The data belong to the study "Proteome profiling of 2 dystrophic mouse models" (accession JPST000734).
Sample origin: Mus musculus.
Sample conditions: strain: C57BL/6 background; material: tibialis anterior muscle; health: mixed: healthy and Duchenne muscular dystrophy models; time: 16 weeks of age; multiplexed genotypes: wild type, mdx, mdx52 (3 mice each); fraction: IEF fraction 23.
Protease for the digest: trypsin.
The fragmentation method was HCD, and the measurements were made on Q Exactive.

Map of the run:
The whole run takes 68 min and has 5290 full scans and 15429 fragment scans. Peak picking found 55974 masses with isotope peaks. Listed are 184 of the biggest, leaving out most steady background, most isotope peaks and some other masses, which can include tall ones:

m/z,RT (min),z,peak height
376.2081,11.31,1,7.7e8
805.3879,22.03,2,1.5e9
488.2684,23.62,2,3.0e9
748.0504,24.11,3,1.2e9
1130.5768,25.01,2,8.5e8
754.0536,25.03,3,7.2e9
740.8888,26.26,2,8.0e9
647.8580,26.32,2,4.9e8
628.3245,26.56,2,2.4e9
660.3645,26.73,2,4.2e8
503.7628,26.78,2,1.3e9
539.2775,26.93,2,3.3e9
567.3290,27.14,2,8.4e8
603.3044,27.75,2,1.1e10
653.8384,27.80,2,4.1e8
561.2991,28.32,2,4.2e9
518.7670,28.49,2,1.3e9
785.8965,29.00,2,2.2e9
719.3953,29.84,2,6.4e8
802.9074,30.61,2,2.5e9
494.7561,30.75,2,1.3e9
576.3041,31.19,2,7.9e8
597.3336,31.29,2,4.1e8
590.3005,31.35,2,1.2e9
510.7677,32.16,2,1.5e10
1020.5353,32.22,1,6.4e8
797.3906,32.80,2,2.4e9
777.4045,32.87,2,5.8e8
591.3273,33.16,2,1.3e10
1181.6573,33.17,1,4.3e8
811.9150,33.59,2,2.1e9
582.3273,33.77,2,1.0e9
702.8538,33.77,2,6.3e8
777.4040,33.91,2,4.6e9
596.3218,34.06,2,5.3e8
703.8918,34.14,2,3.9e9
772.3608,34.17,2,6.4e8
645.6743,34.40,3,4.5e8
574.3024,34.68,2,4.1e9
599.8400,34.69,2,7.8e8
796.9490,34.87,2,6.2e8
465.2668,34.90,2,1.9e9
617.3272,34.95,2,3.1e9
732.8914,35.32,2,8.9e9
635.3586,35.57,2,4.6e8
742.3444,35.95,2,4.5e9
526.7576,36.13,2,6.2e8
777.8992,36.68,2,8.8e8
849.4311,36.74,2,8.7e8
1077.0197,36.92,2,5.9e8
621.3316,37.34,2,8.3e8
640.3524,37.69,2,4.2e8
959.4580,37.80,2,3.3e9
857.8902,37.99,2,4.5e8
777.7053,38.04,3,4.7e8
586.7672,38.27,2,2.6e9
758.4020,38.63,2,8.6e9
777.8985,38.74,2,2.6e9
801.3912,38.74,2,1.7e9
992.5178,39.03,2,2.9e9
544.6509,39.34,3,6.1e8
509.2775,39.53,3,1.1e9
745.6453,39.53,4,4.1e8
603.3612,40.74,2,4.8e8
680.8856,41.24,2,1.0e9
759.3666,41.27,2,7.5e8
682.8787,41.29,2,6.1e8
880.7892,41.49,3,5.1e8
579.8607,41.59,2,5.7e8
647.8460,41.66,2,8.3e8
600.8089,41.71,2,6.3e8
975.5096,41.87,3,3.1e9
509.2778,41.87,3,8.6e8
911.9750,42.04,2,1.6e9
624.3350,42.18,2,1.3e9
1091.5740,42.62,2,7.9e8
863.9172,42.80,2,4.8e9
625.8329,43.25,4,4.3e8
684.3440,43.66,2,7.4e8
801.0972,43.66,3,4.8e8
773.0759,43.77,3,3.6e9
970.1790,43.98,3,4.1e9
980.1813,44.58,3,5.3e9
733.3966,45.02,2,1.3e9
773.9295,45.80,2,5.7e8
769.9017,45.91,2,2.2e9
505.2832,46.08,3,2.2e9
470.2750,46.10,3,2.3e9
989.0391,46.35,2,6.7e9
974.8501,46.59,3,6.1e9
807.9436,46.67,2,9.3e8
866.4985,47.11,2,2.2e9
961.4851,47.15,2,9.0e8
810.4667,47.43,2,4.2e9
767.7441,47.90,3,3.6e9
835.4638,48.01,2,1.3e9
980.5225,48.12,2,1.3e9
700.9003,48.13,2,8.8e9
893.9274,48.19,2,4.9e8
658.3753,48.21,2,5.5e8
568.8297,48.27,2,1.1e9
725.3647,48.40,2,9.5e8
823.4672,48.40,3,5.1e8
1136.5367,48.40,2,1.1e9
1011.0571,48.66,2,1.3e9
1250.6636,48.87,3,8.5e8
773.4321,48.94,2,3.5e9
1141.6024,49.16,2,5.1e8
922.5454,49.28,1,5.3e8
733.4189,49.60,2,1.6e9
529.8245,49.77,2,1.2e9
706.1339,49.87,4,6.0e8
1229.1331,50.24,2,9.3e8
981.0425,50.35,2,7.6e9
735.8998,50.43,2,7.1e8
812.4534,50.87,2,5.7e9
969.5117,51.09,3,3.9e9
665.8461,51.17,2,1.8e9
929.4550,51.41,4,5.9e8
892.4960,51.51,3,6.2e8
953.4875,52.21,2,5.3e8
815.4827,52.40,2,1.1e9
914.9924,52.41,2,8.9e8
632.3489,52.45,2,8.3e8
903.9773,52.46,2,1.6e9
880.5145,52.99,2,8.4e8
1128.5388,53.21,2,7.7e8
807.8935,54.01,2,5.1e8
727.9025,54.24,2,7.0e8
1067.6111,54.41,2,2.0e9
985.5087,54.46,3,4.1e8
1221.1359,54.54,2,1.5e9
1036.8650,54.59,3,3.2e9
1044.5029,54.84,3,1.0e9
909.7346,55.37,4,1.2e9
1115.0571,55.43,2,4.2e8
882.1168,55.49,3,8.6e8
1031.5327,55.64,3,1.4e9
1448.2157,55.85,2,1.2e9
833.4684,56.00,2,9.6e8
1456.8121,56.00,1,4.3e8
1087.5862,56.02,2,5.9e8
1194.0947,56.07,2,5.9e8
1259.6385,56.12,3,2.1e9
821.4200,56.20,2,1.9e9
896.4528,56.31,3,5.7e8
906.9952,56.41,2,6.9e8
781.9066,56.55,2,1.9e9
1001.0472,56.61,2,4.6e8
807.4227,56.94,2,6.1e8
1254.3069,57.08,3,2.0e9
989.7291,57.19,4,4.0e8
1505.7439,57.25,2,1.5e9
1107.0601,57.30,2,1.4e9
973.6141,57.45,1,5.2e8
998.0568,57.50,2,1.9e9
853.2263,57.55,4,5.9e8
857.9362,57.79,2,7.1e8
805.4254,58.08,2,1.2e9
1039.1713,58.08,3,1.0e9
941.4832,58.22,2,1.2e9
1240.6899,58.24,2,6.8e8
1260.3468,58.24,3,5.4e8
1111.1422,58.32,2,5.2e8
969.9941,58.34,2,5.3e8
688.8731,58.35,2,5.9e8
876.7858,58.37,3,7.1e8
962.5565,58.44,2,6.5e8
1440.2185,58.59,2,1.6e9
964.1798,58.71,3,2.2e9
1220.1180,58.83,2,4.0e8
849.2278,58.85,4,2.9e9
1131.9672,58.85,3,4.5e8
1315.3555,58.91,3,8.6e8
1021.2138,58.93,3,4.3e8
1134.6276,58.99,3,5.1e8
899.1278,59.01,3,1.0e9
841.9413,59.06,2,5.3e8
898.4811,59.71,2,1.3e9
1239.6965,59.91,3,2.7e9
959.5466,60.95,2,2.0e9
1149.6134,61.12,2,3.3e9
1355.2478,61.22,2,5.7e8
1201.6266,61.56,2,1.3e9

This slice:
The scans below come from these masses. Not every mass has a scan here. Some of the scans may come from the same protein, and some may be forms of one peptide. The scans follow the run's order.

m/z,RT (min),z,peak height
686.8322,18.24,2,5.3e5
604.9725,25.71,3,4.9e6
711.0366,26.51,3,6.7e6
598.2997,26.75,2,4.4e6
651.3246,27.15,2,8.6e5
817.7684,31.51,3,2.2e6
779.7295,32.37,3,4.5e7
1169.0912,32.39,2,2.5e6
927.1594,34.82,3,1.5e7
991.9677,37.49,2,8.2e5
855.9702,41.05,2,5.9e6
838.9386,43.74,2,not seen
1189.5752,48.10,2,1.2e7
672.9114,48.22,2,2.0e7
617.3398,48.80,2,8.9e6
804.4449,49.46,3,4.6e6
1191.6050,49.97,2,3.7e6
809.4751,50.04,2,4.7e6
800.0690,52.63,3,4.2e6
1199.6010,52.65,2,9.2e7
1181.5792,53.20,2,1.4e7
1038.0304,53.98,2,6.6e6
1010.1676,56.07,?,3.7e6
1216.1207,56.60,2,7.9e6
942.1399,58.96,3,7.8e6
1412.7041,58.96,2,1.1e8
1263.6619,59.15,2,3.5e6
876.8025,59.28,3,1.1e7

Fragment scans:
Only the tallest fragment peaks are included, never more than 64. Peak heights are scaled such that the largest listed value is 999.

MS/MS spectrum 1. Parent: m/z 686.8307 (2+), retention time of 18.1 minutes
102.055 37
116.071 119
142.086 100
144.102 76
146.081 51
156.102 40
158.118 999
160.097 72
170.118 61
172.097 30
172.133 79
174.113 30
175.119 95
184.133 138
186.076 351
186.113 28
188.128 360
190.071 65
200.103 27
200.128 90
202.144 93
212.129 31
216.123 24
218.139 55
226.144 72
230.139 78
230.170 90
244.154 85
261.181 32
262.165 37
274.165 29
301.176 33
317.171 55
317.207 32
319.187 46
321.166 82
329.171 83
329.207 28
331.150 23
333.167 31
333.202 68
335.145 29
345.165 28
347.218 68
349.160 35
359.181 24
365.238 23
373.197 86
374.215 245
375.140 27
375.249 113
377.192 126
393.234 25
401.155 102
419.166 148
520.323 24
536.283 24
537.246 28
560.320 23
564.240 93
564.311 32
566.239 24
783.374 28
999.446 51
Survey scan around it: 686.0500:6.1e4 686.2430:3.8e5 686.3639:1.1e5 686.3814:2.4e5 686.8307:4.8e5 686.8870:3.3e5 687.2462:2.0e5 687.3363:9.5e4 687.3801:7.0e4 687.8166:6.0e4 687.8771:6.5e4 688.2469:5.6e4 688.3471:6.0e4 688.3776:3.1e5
Likeliest peptide: (+229.16)-YSSSETN(+0.98)AQR
ID confidence: 30%
Other contenders: nothing close
Protein: Carnitine O-palmitoyltransferase 1, muscle isoform (Cpt1b, Q924X2), if the peptide is right
Fragment annotation:
175.119 y1+
374.215 y3+
393.234 b1+
783.374 b5+
999.446 b7+
365.238 a1+
102.055 Imm-E
230.170 tag ion

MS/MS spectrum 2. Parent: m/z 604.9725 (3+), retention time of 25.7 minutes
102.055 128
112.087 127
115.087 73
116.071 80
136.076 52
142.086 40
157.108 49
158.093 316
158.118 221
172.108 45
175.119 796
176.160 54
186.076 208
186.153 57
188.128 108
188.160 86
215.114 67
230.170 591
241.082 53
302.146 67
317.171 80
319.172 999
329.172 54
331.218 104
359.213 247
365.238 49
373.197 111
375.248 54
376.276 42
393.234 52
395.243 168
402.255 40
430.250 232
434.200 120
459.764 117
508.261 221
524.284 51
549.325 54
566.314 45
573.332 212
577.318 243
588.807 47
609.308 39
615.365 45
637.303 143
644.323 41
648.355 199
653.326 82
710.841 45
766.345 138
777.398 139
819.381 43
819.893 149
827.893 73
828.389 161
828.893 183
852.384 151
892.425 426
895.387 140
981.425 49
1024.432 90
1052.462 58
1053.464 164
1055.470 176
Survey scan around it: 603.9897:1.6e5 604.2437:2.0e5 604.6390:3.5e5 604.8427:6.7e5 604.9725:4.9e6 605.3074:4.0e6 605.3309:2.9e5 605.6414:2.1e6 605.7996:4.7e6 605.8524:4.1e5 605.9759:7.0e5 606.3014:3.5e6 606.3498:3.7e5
Likeliest peptide: (+229.16)-YDEEEEAAK(+229.16)DR
ID confidence: 99%
Other contenders: nothing close
Protein: Glycogen [starch] synthase, muscle (Gys1, Q9Z1E4)
Fragment annotation:
175.119 y1+
395.243 y5++
459.764 y6++
524.284 y7++
588.807 y8++
653.326 y9++
710.841 y10++
393.234 b1+
508.261 b2+
637.303 b3+
766.345 b4+
895.387 b5+
1024.432 b6+
819.893 b10++
157.108 y1-H2O+
158.093 y1-NH3+
644.323 y9-H2O++
365.238 a1+
609.308 a3+
615.365 AAK(+229.16)D internal
102.055 Imm-E
112.087 Imm-R-NH3
136.076 Imm-Y
230.170 tag ion
Likely interfering peptide: (+229.16)-EAFAEDSGR (2+, m/z 605.80): y3+ 319.172, b2+ 430.250, y4+ 434.200, b3+ 577.318, b4+ 648.355, b5+ 777.398, y8+ 852.384, b6+ 892.425

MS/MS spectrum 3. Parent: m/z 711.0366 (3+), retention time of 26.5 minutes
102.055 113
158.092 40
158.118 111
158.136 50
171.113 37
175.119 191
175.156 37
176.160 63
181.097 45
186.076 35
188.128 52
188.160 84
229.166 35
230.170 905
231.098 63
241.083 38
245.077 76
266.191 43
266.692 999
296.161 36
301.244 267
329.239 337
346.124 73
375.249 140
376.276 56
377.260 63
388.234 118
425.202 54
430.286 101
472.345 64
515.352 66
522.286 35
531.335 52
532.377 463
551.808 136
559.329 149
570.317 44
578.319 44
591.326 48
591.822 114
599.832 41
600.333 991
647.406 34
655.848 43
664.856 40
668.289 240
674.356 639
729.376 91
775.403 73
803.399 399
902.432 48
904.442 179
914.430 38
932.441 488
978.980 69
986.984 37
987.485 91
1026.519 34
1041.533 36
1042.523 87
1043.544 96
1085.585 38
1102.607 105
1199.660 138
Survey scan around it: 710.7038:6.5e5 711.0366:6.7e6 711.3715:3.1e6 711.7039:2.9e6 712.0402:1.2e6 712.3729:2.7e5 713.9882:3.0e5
Likeliest peptide: (+229.16)-VTEDEEPPTEQDK(+229.16)R
ID confidence: 99%
Other contenders: nothing close
Protein: Importin-11 (Ipo11, Q8K2V6)
Fragment annotation:
175.119 y1+
532.377 y2+
266.692 y2++
647.406 y3+
388.234 y4++
1102.607 y7+
551.808 y7++
1199.660 y8+
600.333 y8++
664.856 y9++
729.376 y10++
329.239 b1+
430.286 b2+
559.329 b3+
674.356 b4+
803.399 b5+
932.441 b6+
158.092 y1-NH3+
515.352 y2-NH3+
1085.585 y7-NH3+
591.326 y8-H2O++
591.822 y8-NH3++
655.848 y9-H2O++
914.430 b6-H2O+
301.244 a1+
531.335 a3+
775.403 a5+
904.442 a6+
231.098 TE internal
245.077 ED internal
296.161 PPT internal
346.124 TED internal
425.202 EPPT internal
668.289 PPTEQD internal
102.055 Imm-E
230.170 tag ion

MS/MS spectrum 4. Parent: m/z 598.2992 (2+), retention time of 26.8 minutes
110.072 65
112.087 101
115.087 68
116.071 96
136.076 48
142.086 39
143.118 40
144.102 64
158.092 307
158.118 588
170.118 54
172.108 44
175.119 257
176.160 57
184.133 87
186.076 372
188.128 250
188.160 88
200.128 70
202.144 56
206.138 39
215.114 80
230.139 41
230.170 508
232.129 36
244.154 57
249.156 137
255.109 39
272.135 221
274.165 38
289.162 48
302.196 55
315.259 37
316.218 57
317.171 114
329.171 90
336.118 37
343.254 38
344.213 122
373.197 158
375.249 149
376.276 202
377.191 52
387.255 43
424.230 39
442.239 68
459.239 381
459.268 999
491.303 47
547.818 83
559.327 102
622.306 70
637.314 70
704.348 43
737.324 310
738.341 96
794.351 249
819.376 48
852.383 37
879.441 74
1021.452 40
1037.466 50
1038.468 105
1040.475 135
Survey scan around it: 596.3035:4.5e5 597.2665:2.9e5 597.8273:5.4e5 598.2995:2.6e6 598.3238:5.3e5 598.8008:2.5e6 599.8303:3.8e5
Likeliest peptide: (+229.16)-NDYDGIGGR
ID confidence: 99%
Other contenders: nothing close
Protein: ATP-dependent RNA helicase DDX3Y (Ddx3y, Q62095)
Fragment annotation:
175.119 y1+
289.162 y3+
459.268 y5+
230.139 y5++
852.383 y8+
344.213 b1+
459.239 b2+
622.306 b3+
737.324 b4+
794.351 b5+
158.092 y1-NH3+
215.114 y2-NH3+
272.135 y3-NH3+
442.239 y5-NH3+
316.218 a1+
336.118 YDG internal
112.087 Imm-R-NH3
136.076 Imm-Y
230.170 tag ion

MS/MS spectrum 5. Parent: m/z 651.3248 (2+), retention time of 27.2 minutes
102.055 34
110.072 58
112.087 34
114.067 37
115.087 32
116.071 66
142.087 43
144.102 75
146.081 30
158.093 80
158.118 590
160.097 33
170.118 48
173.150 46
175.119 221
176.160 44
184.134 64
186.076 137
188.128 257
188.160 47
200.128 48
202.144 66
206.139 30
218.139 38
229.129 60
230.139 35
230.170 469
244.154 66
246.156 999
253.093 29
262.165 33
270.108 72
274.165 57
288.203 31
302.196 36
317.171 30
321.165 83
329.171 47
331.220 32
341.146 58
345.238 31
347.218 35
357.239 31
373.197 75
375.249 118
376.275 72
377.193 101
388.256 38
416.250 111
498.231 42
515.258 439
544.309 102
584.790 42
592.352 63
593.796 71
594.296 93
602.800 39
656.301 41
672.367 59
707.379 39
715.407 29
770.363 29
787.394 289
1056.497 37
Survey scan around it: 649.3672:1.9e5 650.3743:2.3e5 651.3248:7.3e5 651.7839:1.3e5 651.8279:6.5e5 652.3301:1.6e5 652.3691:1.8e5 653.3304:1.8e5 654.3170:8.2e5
Likeliest peptide: (+229.16)-WQQDPGDAR
ID confidence: 98%
Other contenders: nothing close
Protein: Alpha-protein kinase 3 (Alpk3, Q924C5)
Fragment annotation:
175.119 y1+
246.156 y2+
515.258 y5+
416.250 b1+
544.309 b2+
672.367 b3+
787.394 b4+
1056.497 b7+
158.093 y1-NH3+
229.129 y2-NH3+
498.231 y5-NH3+
770.363 b4-NH3+
388.256 a1+
270.108 DPG internal
341.146 QDP internal
112.087 Imm-R-NH3
230.170 tag ion

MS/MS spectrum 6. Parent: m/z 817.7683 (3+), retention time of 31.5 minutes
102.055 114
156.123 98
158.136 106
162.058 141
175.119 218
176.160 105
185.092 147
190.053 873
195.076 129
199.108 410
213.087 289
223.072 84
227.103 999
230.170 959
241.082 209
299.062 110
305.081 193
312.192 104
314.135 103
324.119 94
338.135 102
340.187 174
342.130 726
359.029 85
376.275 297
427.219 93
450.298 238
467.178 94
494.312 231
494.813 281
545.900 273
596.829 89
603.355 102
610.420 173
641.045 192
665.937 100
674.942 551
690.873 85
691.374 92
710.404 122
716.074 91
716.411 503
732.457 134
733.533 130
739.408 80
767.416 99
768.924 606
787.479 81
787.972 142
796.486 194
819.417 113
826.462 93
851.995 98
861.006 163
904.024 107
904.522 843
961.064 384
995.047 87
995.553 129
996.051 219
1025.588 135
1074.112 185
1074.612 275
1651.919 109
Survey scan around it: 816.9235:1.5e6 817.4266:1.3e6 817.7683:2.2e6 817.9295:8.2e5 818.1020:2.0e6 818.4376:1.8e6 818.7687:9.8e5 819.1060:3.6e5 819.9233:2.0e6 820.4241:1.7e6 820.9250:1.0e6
Likeliest peptide: (+42.01)-M(+15.99)DPEISEQDEEK(+229.16)K(+229.16)K(+229.16)
ID confidence: 99%
Other contenders: nothing close
Protein: Rieske domain-containing protein (Rfesd, Q8K2P6)
Fragment annotation:
376.275 y1+
733.533 y2+
545.900 y3++
610.420 y4++
674.942 y5++
732.457 y6++
796.486 y7++
861.006 y8++
904.522 y9++
961.064 y10++
1025.588 y11++
1074.112 y12++
716.411 y12+++
190.053 b1+
305.081 b2+
665.937 y5-H2O++
787.479 y7-H2O++
787.972 y7-NH3++
851.995 y8-H2O++
241.082 b2-CH4SO+
338.135 b3-CH4SO+
467.178 b4-CH4SO+
162.058 a1+
324.119 DPE-H2O internal
340.187 PEI internal
342.130 DPE internal
427.219 PEIS internal
102.055 Imm-E
230.170 tag ion
1074.612 y12++ M+1

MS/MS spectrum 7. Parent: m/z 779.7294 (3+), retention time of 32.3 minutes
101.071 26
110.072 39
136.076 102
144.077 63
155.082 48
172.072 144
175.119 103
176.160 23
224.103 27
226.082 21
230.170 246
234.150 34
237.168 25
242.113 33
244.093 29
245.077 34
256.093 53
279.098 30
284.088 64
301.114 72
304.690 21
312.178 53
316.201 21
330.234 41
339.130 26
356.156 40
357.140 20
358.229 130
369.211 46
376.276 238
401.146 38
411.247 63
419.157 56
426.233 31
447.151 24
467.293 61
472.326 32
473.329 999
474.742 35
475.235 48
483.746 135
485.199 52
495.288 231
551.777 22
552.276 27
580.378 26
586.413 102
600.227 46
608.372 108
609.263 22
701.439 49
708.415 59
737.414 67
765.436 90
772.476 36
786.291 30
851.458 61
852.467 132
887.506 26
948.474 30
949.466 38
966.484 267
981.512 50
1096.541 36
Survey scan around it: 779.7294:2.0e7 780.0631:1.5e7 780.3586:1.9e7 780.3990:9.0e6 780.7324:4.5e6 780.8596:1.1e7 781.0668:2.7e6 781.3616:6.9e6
Likeliest peptide: (+229.16)-QHLENDPGSNEDADIPK(+229.16)
ID confidence: 99%
Other contenders: nothing close
Protein: Thioredoxin-like protein 1 (Txnl1, Q8CDN6)
Fragment annotation:
376.276 y1+
473.329 y2+
237.168 y2++
586.413 y3+
701.439 y4+
772.476 y5+
887.506 y6+
358.229 b1+
495.288 b2+
608.372 b3+
304.690 b3++
737.414 b4+
369.211 b4++
851.458 b5+
426.233 b5++
966.484 b6+
483.746 b6++
948.474 b6-H2O+
949.466 b6-NH3+
474.742 b6-H2O++
475.235 b6-NH3++
551.777 b8-H2O++
330.234 a1+
467.293 a2+
580.378 a3+
155.082 PG internal
224.103 PGS-H2O internal
226.082 EN-H2O internal
242.113 PGS internal
244.093 EN internal
245.077 ED internal
356.156 PGSN internal
357.140 DPGS internal
485.199 PGSNE internal
600.227 PGSNED internal
101.071 Imm-Q
110.072 Imm-H
230.170 tag ion
552.276 b8-H2O++ M+1

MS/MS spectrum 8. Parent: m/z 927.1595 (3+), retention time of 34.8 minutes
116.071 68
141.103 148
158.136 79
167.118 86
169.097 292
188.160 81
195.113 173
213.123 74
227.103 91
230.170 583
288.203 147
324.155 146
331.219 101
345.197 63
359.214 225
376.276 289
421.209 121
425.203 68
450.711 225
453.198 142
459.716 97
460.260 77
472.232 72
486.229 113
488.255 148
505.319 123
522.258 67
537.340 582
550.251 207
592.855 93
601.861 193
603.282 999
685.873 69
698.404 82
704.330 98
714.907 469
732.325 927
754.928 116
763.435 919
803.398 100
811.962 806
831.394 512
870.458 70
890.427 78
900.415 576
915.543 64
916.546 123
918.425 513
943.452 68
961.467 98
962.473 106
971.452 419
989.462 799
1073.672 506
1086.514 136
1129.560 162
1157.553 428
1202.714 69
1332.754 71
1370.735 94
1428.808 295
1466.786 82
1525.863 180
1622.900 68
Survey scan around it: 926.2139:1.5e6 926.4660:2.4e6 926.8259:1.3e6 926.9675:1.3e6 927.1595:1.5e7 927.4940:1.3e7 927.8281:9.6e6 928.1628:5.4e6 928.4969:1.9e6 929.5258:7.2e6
Likeliest peptide: (+229.16)-EEN(+0.98)EVSAPAPPPEEPNK(+229.16)EK(+229.16)
ID confidence: 99%
Other contenders: nothing close
Protein: Myosin-binding protein C, slow-type (Mybpc1, Q6P6L5)
Fragment annotation:
376.276 y1+
505.319 y2+
1073.672 y5+
537.340 y5++
1202.714 y6+
601.861 y6++
1428.808 y8+
714.907 y8++
1525.863 y9+
763.435 y9++
811.962 y10++
359.214 b1+
488.255 b2+
603.282 b3+
732.325 b4+
831.394 b5+
918.425 b6+
989.462 b7+
1086.514 b8+
1157.553 b9+
592.855 y6-H2O++
754.928 y9-NH3++
900.415 b6-H2O+
971.452 b7-H2O+
1129.560 b17-NH3++
331.219 a1+
460.260 a2+
704.330 a4+
803.398 a5+
890.427 a6+
961.467 a7+
141.103 AP-CO internal
167.118 PP-CO internal
169.097 AP internal
195.113 PP internal
227.103 PE internal
324.155 PPE internal
421.209 PPPE internal
453.198 PPEE internal
550.251 PPPEE internal
698.404 EPNK(+229.16) internal
230.170 tag ion
962.473 a7+ M+1

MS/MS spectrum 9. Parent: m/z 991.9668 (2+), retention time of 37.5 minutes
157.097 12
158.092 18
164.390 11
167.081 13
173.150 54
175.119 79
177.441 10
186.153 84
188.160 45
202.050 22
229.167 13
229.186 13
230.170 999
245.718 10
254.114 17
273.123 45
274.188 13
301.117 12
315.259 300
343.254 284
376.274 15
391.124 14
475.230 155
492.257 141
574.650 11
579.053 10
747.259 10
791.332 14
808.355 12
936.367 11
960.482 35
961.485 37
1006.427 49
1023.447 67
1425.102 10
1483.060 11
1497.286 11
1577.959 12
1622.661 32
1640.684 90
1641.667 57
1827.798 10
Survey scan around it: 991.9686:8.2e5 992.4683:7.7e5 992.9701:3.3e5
Likeliest peptide: (+229.16)-LPSSSSGDQSGSGDW(+31.99)VR
ID confidence: 40%
Other contenders: nothing close
Protein: Beta-sarcoglycan (Sgcb, P82349), if the peptide is right
Fragment annotation:
175.119 y1+
274.188 y2+
492.257 y3+
808.355 y7+
1023.447 y9+
1640.684 y16+
343.254 b1+
960.482 b8+
158.092 y1-NH3+
475.230 y3-NH3+
791.332 y7-NH3+
1006.427 y9-NH3+
1622.661 y16-H2O+
315.259 a1+
391.124 GDW(+31.99) internal
230.170 tag ion
961.485 b8+ M+1

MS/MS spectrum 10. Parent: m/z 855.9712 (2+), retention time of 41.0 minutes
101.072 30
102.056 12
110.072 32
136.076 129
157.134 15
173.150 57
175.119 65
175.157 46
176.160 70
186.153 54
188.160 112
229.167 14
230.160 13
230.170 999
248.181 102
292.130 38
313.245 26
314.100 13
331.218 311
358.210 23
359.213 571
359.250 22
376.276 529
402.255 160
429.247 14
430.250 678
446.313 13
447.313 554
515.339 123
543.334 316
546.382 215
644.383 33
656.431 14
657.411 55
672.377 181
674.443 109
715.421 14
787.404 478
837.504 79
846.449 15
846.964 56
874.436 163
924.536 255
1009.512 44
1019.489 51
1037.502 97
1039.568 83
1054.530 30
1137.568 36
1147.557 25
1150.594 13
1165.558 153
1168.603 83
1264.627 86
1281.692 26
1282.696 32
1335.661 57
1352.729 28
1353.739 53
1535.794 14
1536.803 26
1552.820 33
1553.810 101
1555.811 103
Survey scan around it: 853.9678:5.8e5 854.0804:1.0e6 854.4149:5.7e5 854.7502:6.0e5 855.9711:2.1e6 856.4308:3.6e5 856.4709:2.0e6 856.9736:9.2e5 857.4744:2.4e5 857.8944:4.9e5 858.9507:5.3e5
Likeliest peptide: (+229.16)-EAIEN(+0.98)SYQVAK(+229.16)
ID confidence: 99%
Other contenders: nothing close
Protein: Carnitine O-palmitoyltransferase 1, muscle isoform (Cpt1b, Q924X2)
Fragment annotation:
376.276 y1+
447.313 y2+
546.382 y3+
674.443 y4+
837.504 y5+
924.536 y6+
1039.568 y7+
1168.603 y8+
1281.692 y9+
1352.729 y10+
359.213 b1+
430.250 b2+
543.334 b3+
672.377 b4+
787.404 b5+
874.436 b6+
1037.502 b7+
1165.558 b8+
1264.627 b9+
1335.661 b10+
359.250 y1-NH3+
656.431 y4-H2O+
657.411 y4-NH3+
1150.594 y8-H2O+
1019.489 b7-H2O+
1147.557 b8-H2O+
331.218 a1+
402.255 a2+
515.339 a3+
644.383 a4+
1137.568 a8+
846.964 prec-H2O++
292.130 YQ internal
101.072 Imm-Q
102.056 Imm-E
136.076 Imm-Y
230.170 tag ion
1282.696 y9+ M+1

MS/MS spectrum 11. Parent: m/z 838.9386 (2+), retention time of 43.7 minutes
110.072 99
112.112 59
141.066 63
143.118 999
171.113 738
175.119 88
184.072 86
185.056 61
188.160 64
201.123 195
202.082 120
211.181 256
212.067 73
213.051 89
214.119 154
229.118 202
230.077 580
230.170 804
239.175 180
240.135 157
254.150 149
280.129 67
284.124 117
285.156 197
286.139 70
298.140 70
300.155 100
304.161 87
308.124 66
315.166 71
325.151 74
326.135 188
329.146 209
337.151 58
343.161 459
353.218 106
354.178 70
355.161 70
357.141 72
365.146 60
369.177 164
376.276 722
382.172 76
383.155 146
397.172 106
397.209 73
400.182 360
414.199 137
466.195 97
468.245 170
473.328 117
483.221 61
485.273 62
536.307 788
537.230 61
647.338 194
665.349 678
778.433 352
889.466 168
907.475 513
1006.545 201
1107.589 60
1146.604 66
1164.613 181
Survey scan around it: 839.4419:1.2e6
Likeliest peptide: AVNDLGTVEIEC(+57.02)K(+229.16)
ID confidence: 99%
Other contenders: nothing close
Protein: Myosin-binding protein C, slow-type (Mybpc1, Q6P6L5)
Fragment annotation:
376.276 y1+
536.307 y2+
665.349 y3+
778.433 y4+
907.475 y5+
1006.545 y6+
1107.589 y7+
1164.613 y8+
171.113 b2+
285.156 b3+
400.182 b4+
647.338 y3-H2O+
889.466 y5-H2O+
1146.604 y8-H2O+
382.172 b4-H2O+
383.155 b4-NH3+
143.118 a2+
201.123 TV internal
202.082 ND-CO internal
214.119 VN internal
229.118 DL internal
230.077 ND internal
286.139 DLG internal
329.146 VND internal
343.161 NDL internal
230.170 tag ion

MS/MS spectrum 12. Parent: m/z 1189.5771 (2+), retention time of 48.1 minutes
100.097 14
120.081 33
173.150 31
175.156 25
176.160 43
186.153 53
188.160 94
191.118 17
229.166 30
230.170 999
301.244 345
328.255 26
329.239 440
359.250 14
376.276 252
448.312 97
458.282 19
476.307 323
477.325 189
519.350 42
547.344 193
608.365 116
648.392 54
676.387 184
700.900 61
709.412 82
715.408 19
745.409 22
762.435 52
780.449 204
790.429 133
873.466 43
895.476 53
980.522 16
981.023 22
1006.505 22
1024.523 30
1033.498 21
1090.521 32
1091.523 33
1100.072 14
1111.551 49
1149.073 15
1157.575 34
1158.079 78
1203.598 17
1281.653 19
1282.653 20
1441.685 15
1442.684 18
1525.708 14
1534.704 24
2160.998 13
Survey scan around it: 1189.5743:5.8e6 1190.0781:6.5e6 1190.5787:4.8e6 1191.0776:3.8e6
Likeliest peptide: (+229.16)-VFAENM(+15.99)C(+57.02)GLSEDATMTK(+229.16)
ID confidence: 99%
Other contenders: nothing close
Protein: Myosin-binding protein C, slow-type (Mybpc1, Q6P6L5)
Fragment annotation:
376.276 y1+
477.325 y2+
608.365 y3+
709.412 y4+
780.449 y5+
895.476 y6+
1024.523 y7+
1111.551 y8+
1281.653 y10+
1441.685 y11+
329.239 b1+
476.307 b2+
547.344 b3+
676.387 b4+
790.429 b5+
359.250 y1-NH3+
762.435 y5-H2O+
1006.505 y7-H2O+
873.466 b6-CH4SO+
1033.498 b7-CH4SO+
1090.521 b8-CH4SO+
1203.598 b9-CH4SO+
1534.704 b12-CH4SO+
301.244 a1+
448.312 a2+
519.350 a3+
648.392 a4+
1157.575 prec-CH4SO++
120.081 Imm-F
230.170 tag ion
1091.523 b8-CH4SO+ M+1
1158.079 prec-CH4SO++ M+1
1282.653 y10+ M+1
1442.684 y11+ M+1

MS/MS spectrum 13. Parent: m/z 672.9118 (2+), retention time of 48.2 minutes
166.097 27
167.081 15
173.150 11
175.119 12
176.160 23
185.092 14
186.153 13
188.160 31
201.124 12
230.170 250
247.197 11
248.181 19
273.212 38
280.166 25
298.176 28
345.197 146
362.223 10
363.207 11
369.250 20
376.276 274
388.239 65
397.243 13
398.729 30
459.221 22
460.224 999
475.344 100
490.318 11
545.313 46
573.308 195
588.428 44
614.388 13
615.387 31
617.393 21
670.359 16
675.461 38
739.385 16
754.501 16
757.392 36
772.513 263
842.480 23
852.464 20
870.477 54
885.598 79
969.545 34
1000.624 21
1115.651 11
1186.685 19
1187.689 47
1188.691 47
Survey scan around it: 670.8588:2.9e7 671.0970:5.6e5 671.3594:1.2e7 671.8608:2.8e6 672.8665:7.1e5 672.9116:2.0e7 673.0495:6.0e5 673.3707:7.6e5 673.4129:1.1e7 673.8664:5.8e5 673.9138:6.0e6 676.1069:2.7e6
Likeliest peptide: (+229.16)-DDIPSLVK(+229.16)
ID confidence: 99%
Other contenders: nothing close
Protein: Hydroxyacid-oxoacid transhydrogenase, mitochondrial (Adhfe1, Q8R0N6)
Fragment annotation:
376.276 y1+
475.344 y2+
588.428 y3+
675.461 y4+
772.513 y5+
885.598 y6+
1000.624 y7+
345.197 b1+
460.224 b2+
573.308 b3+
670.359 b4+
757.392 b5+
870.477 b6+
969.545 b7+
754.501 y5-H2O+
739.385 b5-H2O+
852.464 b6-H2O+
545.313 a3+
842.480 a6+
167.081 PS-H2O internal
185.092 PS internal
201.124 SL internal
280.166 IPS-H2O internal
298.176 IPS internal
397.243 PSLV internal
230.170 tag ion

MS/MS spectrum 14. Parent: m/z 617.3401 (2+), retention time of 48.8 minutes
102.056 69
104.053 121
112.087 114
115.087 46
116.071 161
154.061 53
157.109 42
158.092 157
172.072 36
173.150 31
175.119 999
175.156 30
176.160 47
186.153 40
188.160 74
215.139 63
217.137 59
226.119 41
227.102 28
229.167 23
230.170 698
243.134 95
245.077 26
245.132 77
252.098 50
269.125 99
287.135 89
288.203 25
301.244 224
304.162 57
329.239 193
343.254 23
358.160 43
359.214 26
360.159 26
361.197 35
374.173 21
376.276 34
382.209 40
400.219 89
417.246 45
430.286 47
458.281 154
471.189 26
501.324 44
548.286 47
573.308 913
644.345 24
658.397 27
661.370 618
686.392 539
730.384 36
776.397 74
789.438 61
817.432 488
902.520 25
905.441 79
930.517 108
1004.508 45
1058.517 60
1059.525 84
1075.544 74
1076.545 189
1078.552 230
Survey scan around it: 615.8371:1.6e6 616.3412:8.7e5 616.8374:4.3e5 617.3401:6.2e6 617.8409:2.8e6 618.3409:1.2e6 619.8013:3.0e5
Likeliest peptide: (+229.16)-VEDLMLER
ID confidence: 99%
Other contenders: nothing close
Protein: Laminin subunit beta-1 (Lamb1, P02469)
Fragment annotation:
175.119 y1+
304.162 y2+
417.246 y3+
548.286 y4+
661.370 y5+
776.397 y6+
905.441 y7+
329.239 b1+
458.281 b2+
573.308 b3+
686.392 b4+
817.432 b5+
930.517 b6+
157.109 y1-H2O+
158.092 y1-NH3+
287.135 y2-NH3+
400.219 y3-NH3+
644.345 y5-NH3+
301.244 a1+
430.286 a2+
658.397 a4+
789.438 a5+
902.520 a6+
215.139 LE-CO internal
217.137 LM-CO internal
243.134 LE internal
245.077 ED internal
245.132 LM internal
358.160 EDL internal
360.159 DLM internal
374.173 MLE internal
102.056 Imm-E
104.053 Imm-M
112.087 Imm-R-NH3
230.170 tag ion

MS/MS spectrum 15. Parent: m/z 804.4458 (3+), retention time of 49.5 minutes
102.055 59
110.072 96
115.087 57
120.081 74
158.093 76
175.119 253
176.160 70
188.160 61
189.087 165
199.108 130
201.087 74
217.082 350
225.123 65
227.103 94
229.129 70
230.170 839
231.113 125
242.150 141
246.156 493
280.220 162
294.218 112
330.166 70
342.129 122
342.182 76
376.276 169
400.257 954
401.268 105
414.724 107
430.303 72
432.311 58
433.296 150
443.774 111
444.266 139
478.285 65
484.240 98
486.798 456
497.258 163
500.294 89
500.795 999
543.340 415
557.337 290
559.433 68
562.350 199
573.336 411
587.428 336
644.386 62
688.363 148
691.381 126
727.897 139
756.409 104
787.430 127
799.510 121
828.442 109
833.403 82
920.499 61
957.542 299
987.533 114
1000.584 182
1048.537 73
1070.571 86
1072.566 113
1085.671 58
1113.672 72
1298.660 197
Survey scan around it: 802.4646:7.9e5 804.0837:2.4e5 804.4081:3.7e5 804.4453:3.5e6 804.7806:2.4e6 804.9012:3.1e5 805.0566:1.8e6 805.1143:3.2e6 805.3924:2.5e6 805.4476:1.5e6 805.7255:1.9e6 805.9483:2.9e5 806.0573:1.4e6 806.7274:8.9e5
Likeliest peptide: (+229.16)-K(+229.16)PDSNLPEDGLVDVVEAR
ID confidence: 99%
Other contenders: nothing close
Protein: UPF0489 protein C5orf22 homolog (Q8BGC1)
Fragment annotation:
175.119 y1+
246.156 y2+
573.336 y5+
688.363 y6+
787.430 y7+
957.542 y9+
1072.566 y10+
1298.660 y12+
587.428 b1+
294.218 b1++
799.510 b3+
400.257 b3++
443.774 b4++
1000.584 b5+
500.795 b5++
1113.672 b6+
557.337 b6++
727.897 b9++
756.409 b10++
158.093 y1-NH3+
229.129 y2-NH3+
559.433 a1+
1085.671 a6+
199.108 PE-CO internal
201.087 EA internal
227.103 PE internal
342.129 PED internal
102.055 Imm-E
230.170 tag ion

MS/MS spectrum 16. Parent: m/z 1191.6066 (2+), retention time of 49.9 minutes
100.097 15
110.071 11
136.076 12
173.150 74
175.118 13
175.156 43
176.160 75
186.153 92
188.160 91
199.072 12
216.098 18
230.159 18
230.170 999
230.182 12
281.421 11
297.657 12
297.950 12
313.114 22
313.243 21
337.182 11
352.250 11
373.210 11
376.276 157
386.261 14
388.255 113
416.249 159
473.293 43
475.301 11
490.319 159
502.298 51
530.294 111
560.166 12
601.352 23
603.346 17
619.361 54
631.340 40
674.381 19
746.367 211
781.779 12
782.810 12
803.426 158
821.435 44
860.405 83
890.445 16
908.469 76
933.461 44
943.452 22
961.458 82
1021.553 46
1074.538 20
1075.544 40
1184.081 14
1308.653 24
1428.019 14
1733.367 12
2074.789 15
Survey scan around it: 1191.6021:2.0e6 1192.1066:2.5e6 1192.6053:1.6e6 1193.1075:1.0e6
Likeliest peptide: (+229.16)-WNTDNTLGTEISW(+15.99)ENK(+229.16)
ID confidence: 90%
Other contenders: nothing close
Protein: Non-selective voltage-gated ion channel VDAC3 (Vdac3, Q60931)
Fragment annotation:
376.276 y1+
490.319 y2+
619.361 y3+
821.435 y4+
908.469 y5+
1021.553 y6+
1308.653 y9+
416.249 b1+
530.294 b2+
631.340 b3+
746.367 b4+
860.405 b5+
961.458 b6+
1074.538 b7+
473.293 y2-NH3+
601.352 y3-H2O+
803.426 y4-H2O+
943.452 b6-H2O+
388.255 a1+
502.298 a2+
603.346 a3+
933.461 a6+
216.098 NT internal
373.210 TLGT internal
230.170 tag ion

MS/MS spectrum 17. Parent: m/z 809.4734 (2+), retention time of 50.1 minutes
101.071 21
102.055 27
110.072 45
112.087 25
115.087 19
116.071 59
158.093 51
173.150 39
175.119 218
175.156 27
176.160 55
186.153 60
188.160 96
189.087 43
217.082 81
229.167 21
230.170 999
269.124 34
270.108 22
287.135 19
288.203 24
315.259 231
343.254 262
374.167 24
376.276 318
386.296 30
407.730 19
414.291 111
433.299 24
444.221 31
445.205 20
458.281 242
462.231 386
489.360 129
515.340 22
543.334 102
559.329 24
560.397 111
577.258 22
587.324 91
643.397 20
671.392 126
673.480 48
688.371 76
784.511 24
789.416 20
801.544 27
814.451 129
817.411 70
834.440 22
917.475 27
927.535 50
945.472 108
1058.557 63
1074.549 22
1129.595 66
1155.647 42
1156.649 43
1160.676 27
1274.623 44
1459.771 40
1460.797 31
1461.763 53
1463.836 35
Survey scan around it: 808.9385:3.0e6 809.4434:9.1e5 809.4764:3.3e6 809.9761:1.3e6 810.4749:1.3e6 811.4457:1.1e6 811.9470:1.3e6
Likeliest peptide: (+229.16)-LDETEQLALK(+229.16)
ID confidence: 75%
Other contenders: nothing close
Fragment annotation:
376.276 y1+
489.360 y2+
560.397 y3+
673.480 y4+
801.544 y5+
1160.676 y8+
343.254 b1+
458.281 b2+
587.324 b3+
688.371 b4+
817.411 b5+
945.472 b6+
1058.557 b7+
1129.595 b8+
784.511 y5-NH3+
315.259 a1+
559.329 a3+
789.416 a5+
917.475 a6+
101.071 Imm-Q
102.055 Imm-E
230.170 tag ion

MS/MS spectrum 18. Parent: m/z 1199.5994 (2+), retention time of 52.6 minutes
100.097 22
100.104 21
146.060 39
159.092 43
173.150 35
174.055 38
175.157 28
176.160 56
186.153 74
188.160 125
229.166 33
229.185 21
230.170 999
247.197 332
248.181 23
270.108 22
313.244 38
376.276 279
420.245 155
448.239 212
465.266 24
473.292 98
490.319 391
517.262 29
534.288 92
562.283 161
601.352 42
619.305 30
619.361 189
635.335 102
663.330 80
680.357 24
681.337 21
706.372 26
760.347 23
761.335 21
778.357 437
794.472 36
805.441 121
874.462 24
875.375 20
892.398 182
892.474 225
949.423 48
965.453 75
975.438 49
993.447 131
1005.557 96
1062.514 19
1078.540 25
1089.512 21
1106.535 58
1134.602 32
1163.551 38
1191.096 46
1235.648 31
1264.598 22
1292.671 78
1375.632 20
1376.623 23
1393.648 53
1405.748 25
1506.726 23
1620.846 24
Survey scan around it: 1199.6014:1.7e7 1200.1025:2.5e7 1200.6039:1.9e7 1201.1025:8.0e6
Against scan 16, this peptide measures about 15.99 Da heavier. The peaks in common include that scan's y1+, y2+ and y3+.
Likeliest peptide: (+229.16)-W(+31.99)NTDNTLGTEISWENK(+229.16)
ID confidence: 90%
Other contenders: nothing close
Protein: Non-selective voltage-gated ion channel VDAC3 (Vdac3, Q60931)
Fragment annotation:
376.276 y1+
490.319 y2+
619.361 y3+
805.441 y4+
892.474 y5+
1005.557 y6+
1134.602 y7+
1235.648 y8+
1292.671 y9+
1405.748 y10+
1620.846 y12+
448.239 b1+
562.283 b2+
663.330 b3+
778.357 b4+
892.398 b5+
993.447 b6+
1106.535 b7+
1163.551 b8+
1264.598 b9+
1393.648 b10+
1506.726 b11+
473.292 y2-NH3+
601.352 y3-H2O+
874.462 y5-H2O+
760.347 b4-H2O+
761.335 b4-NH3+
875.375 b5-NH3+
975.438 b6-H2O+
1089.512 b7-NH3+
1375.632 b10-H2O+
1376.623 b10-NH3+
420.245 a1+
534.288 a2+
635.335 a3+
965.453 a6+
1078.540 a7+
1191.096 prec-NH3++
159.092 Imm-W
230.170 tag ion

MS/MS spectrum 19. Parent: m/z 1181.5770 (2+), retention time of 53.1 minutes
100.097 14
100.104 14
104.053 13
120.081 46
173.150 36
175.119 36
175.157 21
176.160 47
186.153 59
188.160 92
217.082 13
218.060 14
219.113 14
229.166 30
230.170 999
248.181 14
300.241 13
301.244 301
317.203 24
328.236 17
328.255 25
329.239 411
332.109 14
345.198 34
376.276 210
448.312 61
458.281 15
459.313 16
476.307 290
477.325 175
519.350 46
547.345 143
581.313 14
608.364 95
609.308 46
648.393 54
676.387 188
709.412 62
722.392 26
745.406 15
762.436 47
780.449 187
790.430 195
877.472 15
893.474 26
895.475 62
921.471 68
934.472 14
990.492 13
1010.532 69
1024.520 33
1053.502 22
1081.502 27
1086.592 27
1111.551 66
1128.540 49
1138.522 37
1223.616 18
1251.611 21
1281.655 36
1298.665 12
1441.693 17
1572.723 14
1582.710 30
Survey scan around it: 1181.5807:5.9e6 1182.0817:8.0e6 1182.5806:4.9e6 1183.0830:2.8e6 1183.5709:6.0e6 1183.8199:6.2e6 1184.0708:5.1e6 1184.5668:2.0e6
Relative to scan 12, the neutral mass is about 16.00 Da lighter. The peaks in common include that scan's y3+, y4+, y5+, y6+, y7+, y8+, y10+ and y11+.
Likeliest peptide: (+229.16)-VFAENMC(+57.02)GLSEDATMTK(+229.16)
ID confidence: 99%
Other contenders: nothing close
Protein: Myosin-binding protein C, slow-type (Mybpc1, Q6P6L5)
Fragment annotation:
376.276 y1+
477.325 y2+
608.364 y3+
709.412 y4+
780.449 y5+
895.475 y6+
1024.520 y7+
1111.551 y8+
1281.655 y10+
1441.693 y11+
1572.723 y12+
329.239 b1+
476.307 b2+
547.345 b3+
676.387 b4+
790.430 b5+
921.471 b6+
1081.502 b7+
1138.522 b8+
1251.611 b9+
1582.710 b12+
459.313 y2-H2O+
762.436 y5-H2O+
877.472 y6-H2O+
301.244 a1+
448.312 a2+
519.350 a3+
648.393 a4+
893.474 a6+
1053.502 a7+
1223.616 a9+
217.082 SE internal
218.060 C(+57.02)G internal
219.113 FA internal
332.109 SED internal
104.053 Imm-M
120.081 Imm-F
230.170 tag ion

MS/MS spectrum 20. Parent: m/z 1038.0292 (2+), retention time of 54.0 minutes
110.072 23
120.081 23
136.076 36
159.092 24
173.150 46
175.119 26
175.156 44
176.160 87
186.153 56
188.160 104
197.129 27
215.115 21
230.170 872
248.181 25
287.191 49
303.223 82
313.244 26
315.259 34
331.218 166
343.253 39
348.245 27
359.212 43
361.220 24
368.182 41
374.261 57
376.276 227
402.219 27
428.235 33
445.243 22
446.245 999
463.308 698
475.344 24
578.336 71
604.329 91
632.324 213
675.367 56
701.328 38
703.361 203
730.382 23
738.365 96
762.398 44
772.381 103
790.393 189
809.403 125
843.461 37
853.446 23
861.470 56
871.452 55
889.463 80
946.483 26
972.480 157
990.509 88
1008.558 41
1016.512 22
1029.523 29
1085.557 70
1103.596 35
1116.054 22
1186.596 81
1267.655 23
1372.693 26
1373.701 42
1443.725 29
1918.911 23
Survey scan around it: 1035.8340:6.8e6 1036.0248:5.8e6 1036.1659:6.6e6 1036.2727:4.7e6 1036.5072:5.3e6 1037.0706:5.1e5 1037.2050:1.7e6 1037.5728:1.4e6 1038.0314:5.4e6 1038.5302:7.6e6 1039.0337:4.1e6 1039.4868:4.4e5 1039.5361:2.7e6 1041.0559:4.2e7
Likeliest peptide: (+229.16)-TDWASVTLYAC(+57.02)DSK(+229.16)
ID confidence: 99%
Other contenders: nothing close
Protein: Macrophage mannose receptor 1 (Mrc1, Q61830)
Fragment annotation:
376.276 y1+
463.308 y2+
578.336 y3+
738.365 y4+
809.403 y5+
1085.557 y7+
1186.596 y8+
1372.693 y10+
1443.725 y11+
331.218 b1+
446.245 b2+
632.324 b3+
703.361 b4+
790.393 b5+
889.463 b6+
990.509 b7+
1103.596 b8+
1267.655 y9-H2O+
428.235 b2-H2O+
772.381 b5-H2O+
871.452 b6-H2O+
303.223 a1+
604.329 a3+
675.367 a4+
762.398 a5+
861.470 a6+
1029.523 prec-NH3++
136.076 Imm-Y
159.092 Imm-W
230.170 tag ion
1373.701 y10+ M+1

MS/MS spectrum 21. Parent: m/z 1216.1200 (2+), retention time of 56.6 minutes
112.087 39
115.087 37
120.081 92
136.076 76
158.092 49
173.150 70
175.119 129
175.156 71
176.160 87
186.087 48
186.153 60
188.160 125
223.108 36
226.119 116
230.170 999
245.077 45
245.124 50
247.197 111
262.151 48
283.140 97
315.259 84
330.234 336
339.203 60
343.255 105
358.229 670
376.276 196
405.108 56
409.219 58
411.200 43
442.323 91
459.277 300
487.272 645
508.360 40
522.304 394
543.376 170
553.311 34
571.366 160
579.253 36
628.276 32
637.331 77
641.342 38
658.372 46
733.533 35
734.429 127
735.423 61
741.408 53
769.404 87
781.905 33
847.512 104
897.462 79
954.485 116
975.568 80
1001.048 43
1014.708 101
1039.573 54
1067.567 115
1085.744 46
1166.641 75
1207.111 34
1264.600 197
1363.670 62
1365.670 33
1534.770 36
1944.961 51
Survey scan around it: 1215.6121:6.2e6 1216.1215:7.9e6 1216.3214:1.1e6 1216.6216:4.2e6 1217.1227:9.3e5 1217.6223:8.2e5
Likeliest peptide: (+229.16)-QEPGQQGIVPQLC(+57.02)EDLFSR via the M+1 peak
ID confidence: 99%
Other contenders: nothing close
Protein: Kinesin-like protein KIF1C (Kif1c, O35071)
Fragment annotation:
175.119 y1+
262.151 y2+
409.219 y3+
522.304 y4+
637.331 y5+
1264.600 y10+
1363.670 y11+
358.229 b1+
487.272 b2+
641.342 b4+
769.404 b5+
897.462 b6+
954.485 b7+
1067.567 b8+
1166.641 b9+
158.092 y1-NH3+
245.124 y2-NH3+
330.234 a1+
459.277 a2+
741.408 a5+
1039.573 a8+
1207.111 prec-NH3++
186.087 GQ internal
226.119 PQ internal
245.077 ED internal
283.140 PGQ internal
339.203 PQL internal
405.108 C(+57.02)ED internal
411.200 PGQQ internal
628.276 PQLC(+57.02)E internal
112.087 Imm-R-NH3
120.081 Imm-F
230.170 tag ion

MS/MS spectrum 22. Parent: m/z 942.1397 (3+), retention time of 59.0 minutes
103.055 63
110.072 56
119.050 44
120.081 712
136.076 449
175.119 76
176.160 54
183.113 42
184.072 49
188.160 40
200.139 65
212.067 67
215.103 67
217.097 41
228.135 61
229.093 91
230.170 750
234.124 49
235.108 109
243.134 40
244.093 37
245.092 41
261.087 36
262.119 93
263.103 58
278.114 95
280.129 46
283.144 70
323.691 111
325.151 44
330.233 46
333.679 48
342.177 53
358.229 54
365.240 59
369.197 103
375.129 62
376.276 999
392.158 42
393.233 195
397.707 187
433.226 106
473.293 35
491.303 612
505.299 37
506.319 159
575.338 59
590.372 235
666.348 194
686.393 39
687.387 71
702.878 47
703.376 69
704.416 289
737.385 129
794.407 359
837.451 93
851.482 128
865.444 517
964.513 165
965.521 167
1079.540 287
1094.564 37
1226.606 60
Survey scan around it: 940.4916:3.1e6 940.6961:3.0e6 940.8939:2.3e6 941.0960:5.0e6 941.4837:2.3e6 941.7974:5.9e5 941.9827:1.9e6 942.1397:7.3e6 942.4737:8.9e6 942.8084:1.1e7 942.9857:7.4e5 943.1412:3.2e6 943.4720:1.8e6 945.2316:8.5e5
Likeliest peptide: (+229.16)-YLC(+57.02)AGAVDFYNNLENFNVDK(+229.16)
ID confidence: 99%
Other contenders: nothing close
Protein: Glycogen [starch] synthase, muscle (Gys1, Q9Z1E4)
Fragment annotation:
376.276 y1+
491.303 y2+
590.372 y3+
704.416 y4+
851.482 y5+
965.521 y6+
1094.564 y7+
393.233 b1+
506.319 b2+
666.348 b3+
737.385 b4+
794.407 b5+
865.444 b6+
964.513 b7+
1079.540 b8+
1226.606 b9+
473.293 y2-H2O+
687.387 y4-NH3+
365.240 a1+
837.451 a6+
200.139 NL-CO internal
215.103 VD internal
228.135 NL internal
229.093 NN internal
234.124 NF-CO internal
235.108 DF-CO internal
243.134 LE internal
244.093 EN internal
262.119 NF internal
263.103 DF internal
278.114 YN internal
342.177 NNL internal
392.158 YNN internal
120.081 Imm-F
136.076 Imm-Y
230.170 tag ion

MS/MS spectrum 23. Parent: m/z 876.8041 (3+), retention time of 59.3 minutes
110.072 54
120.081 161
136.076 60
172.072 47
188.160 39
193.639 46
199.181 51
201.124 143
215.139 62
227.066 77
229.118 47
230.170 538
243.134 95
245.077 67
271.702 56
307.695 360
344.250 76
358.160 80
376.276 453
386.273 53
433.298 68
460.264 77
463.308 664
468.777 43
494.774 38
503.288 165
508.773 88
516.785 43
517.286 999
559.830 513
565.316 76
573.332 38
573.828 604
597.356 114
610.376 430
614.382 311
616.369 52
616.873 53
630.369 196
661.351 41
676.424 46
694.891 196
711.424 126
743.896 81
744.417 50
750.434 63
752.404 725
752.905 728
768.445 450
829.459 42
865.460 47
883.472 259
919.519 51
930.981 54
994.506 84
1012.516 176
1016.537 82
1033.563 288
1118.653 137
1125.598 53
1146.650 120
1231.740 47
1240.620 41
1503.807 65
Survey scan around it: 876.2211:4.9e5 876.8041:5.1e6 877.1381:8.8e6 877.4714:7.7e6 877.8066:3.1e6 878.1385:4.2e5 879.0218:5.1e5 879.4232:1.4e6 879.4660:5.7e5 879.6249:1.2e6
Likeliest peptide: (+229.16)-RLDFTGNLIEDIEDGTFSK(+229.16)
ID confidence: 99%
Other contenders: nothing close
Protein: Mimecan (Ogn, Q62000)
Fragment annotation:
376.276 y1+
463.308 y2+
610.376 y3+
711.424 y4+
768.445 y5+
883.472 y6+
1012.516 y7+
1125.598 y8+
1240.620 y9+
386.273 b1+
193.639 b1++
614.382 b3+
307.695 b3++
919.519 b6+
460.264 b6++
1033.563 b7+
517.286 b7++
1146.650 b8+
573.828 b8++
630.369 b9++
694.891 b10++
1503.807 b11+
752.404 b11++
930.981 b14++
750.434 y5-H2O+
865.460 y6-H2O+
994.506 y7-H2O+
597.356 b3-NH3+
744.417 b4-NH3+
1016.537 b7-NH3+
508.773 b7-NH3++
565.316 b8-NH3++
743.896 b11-NH3++
1118.653 a8+
172.072 GN internal
201.124 LD-CO internal
215.139 IE-CO internal
227.066 ED-H2O internal
229.118 LD internal
243.134 IE internal
245.077 ED internal
358.160 IED internal
120.081 Imm-F
230.170 tag ion
752.905 b11++ M+1

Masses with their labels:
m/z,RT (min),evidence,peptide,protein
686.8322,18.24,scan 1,(+229.16)-YSSSETN(+0.98)AQR (only a guess),"Cpt1b, if the peptide is right"
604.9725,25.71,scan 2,(+229.16)-YDEEEEAAK(+229.16)DR,Gys1
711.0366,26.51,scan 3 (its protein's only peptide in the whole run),(+229.16)-VTEDEEPPTEQDK(+229.16)R,Ipo11 (rests on one peptide)
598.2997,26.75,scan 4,(+229.16)-NDYDGIGGR,Ddx3y
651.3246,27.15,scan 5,(+229.16)-WQQDPGDAR,Alpk3
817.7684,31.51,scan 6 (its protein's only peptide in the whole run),(+42.01)-M(+15.99)DPEISEQDEEK(+229.16)K(+229.16)K(+229.16),Rfesd (rests on one peptide)
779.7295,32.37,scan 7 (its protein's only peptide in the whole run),(+229.16)-QHLENDPGSNEDADIPK(+229.16),Txnl1 (rests on one peptide)
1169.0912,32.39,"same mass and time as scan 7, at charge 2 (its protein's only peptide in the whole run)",(+229.16)-QHLENDPGSNEDADIPK(+229.16),Txnl1 (rests on one peptide)
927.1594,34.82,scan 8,(+229.16)-EEN(+0.98)EVSAPAPPPEEPNK(+229.16)EK(+229.16),Mybpc1
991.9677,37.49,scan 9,(+229.16)-LPSSSSGDQSGSGDW(+31.99)VR (only a guess),"Sgcb, if the peptide is right"
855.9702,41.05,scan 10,(+229.16)-EAIEN(+0.98)SYQVAK(+229.16),Cpt1b
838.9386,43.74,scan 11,AVNDLGTVEIEC(+57.02)K(+229.16),Mybpc1
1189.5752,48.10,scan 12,(+229.16)-VFAENM(+15.99)C(+57.02)GLSEDATMTK(+229.16),Mybpc1
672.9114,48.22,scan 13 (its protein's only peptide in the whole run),(+229.16)-DDIPSLVK(+229.16),Adhfe1 (rests on one peptide)
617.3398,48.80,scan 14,(+229.16)-VEDLMLER,Lamb1
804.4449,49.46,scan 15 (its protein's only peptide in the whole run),(+229.16)-K(+229.16)PDSNLPEDGLVDVVEAR,UPF0489 protein C5orf22 homolog (Q8BGC1) (rests on one peptide)
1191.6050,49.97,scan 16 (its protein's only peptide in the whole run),(+229.16)-WNTDNTLGTEISW(+15.99)ENK(+229.16),Vdac3 (rests on one peptide)
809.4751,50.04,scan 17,(+229.16)-LDETEQLALK(+229.16) (uncertain),-
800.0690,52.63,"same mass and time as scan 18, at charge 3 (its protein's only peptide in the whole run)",(+229.16)-W(+31.99)NTDNTLGTEISWENK(+229.16),Vdac3 (rests on one peptide)
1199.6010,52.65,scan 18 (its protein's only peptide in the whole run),(+229.16)-W(+31.99)NTDNTLGTEISWENK(+229.16),Vdac3 (rests on one peptide)
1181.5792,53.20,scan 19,(+229.16)-VFAENMC(+57.02)GLSEDATMTK(+229.16),Mybpc1
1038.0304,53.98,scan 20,(+229.16)-TDWASVTLYAC(+57.02)DSK(+229.16),Mrc1
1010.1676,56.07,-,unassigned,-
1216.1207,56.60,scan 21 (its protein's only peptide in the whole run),(+229.16)-QEPGQQGIVPQLC(+57.02)EDLFSR via the M+1 peak,Kif1c (rests on one peptide)
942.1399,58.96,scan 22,(+229.16)-YLC(+57.02)AGAVDFYNNLENFNVDK(+229.16),Gys1
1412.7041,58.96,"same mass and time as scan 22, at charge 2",(+229.16)-YLC(+57.02)AGAVDFYNNLENFNVDK(+229.16),Gys1
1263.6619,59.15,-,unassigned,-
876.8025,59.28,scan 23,(+229.16)-RLDFTGNLIEDIEDGTFSK(+229.16),Ogn

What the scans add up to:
- Scans 2 and 22: 2 peptides of Glycogen [starch] synthase, muscle (Gys1, Q9Z1E4). These scans cover residues 212-231 and 675-685 of its 738 residues.
- Scans 8, 11, 12 and 19: 3 peptides of Myosin-binding protein C, slow-type (Mybpc1, Q6P6L5). These scans cover residues 8-26, 988-1004 and 1104-1116 of its 1124 residues.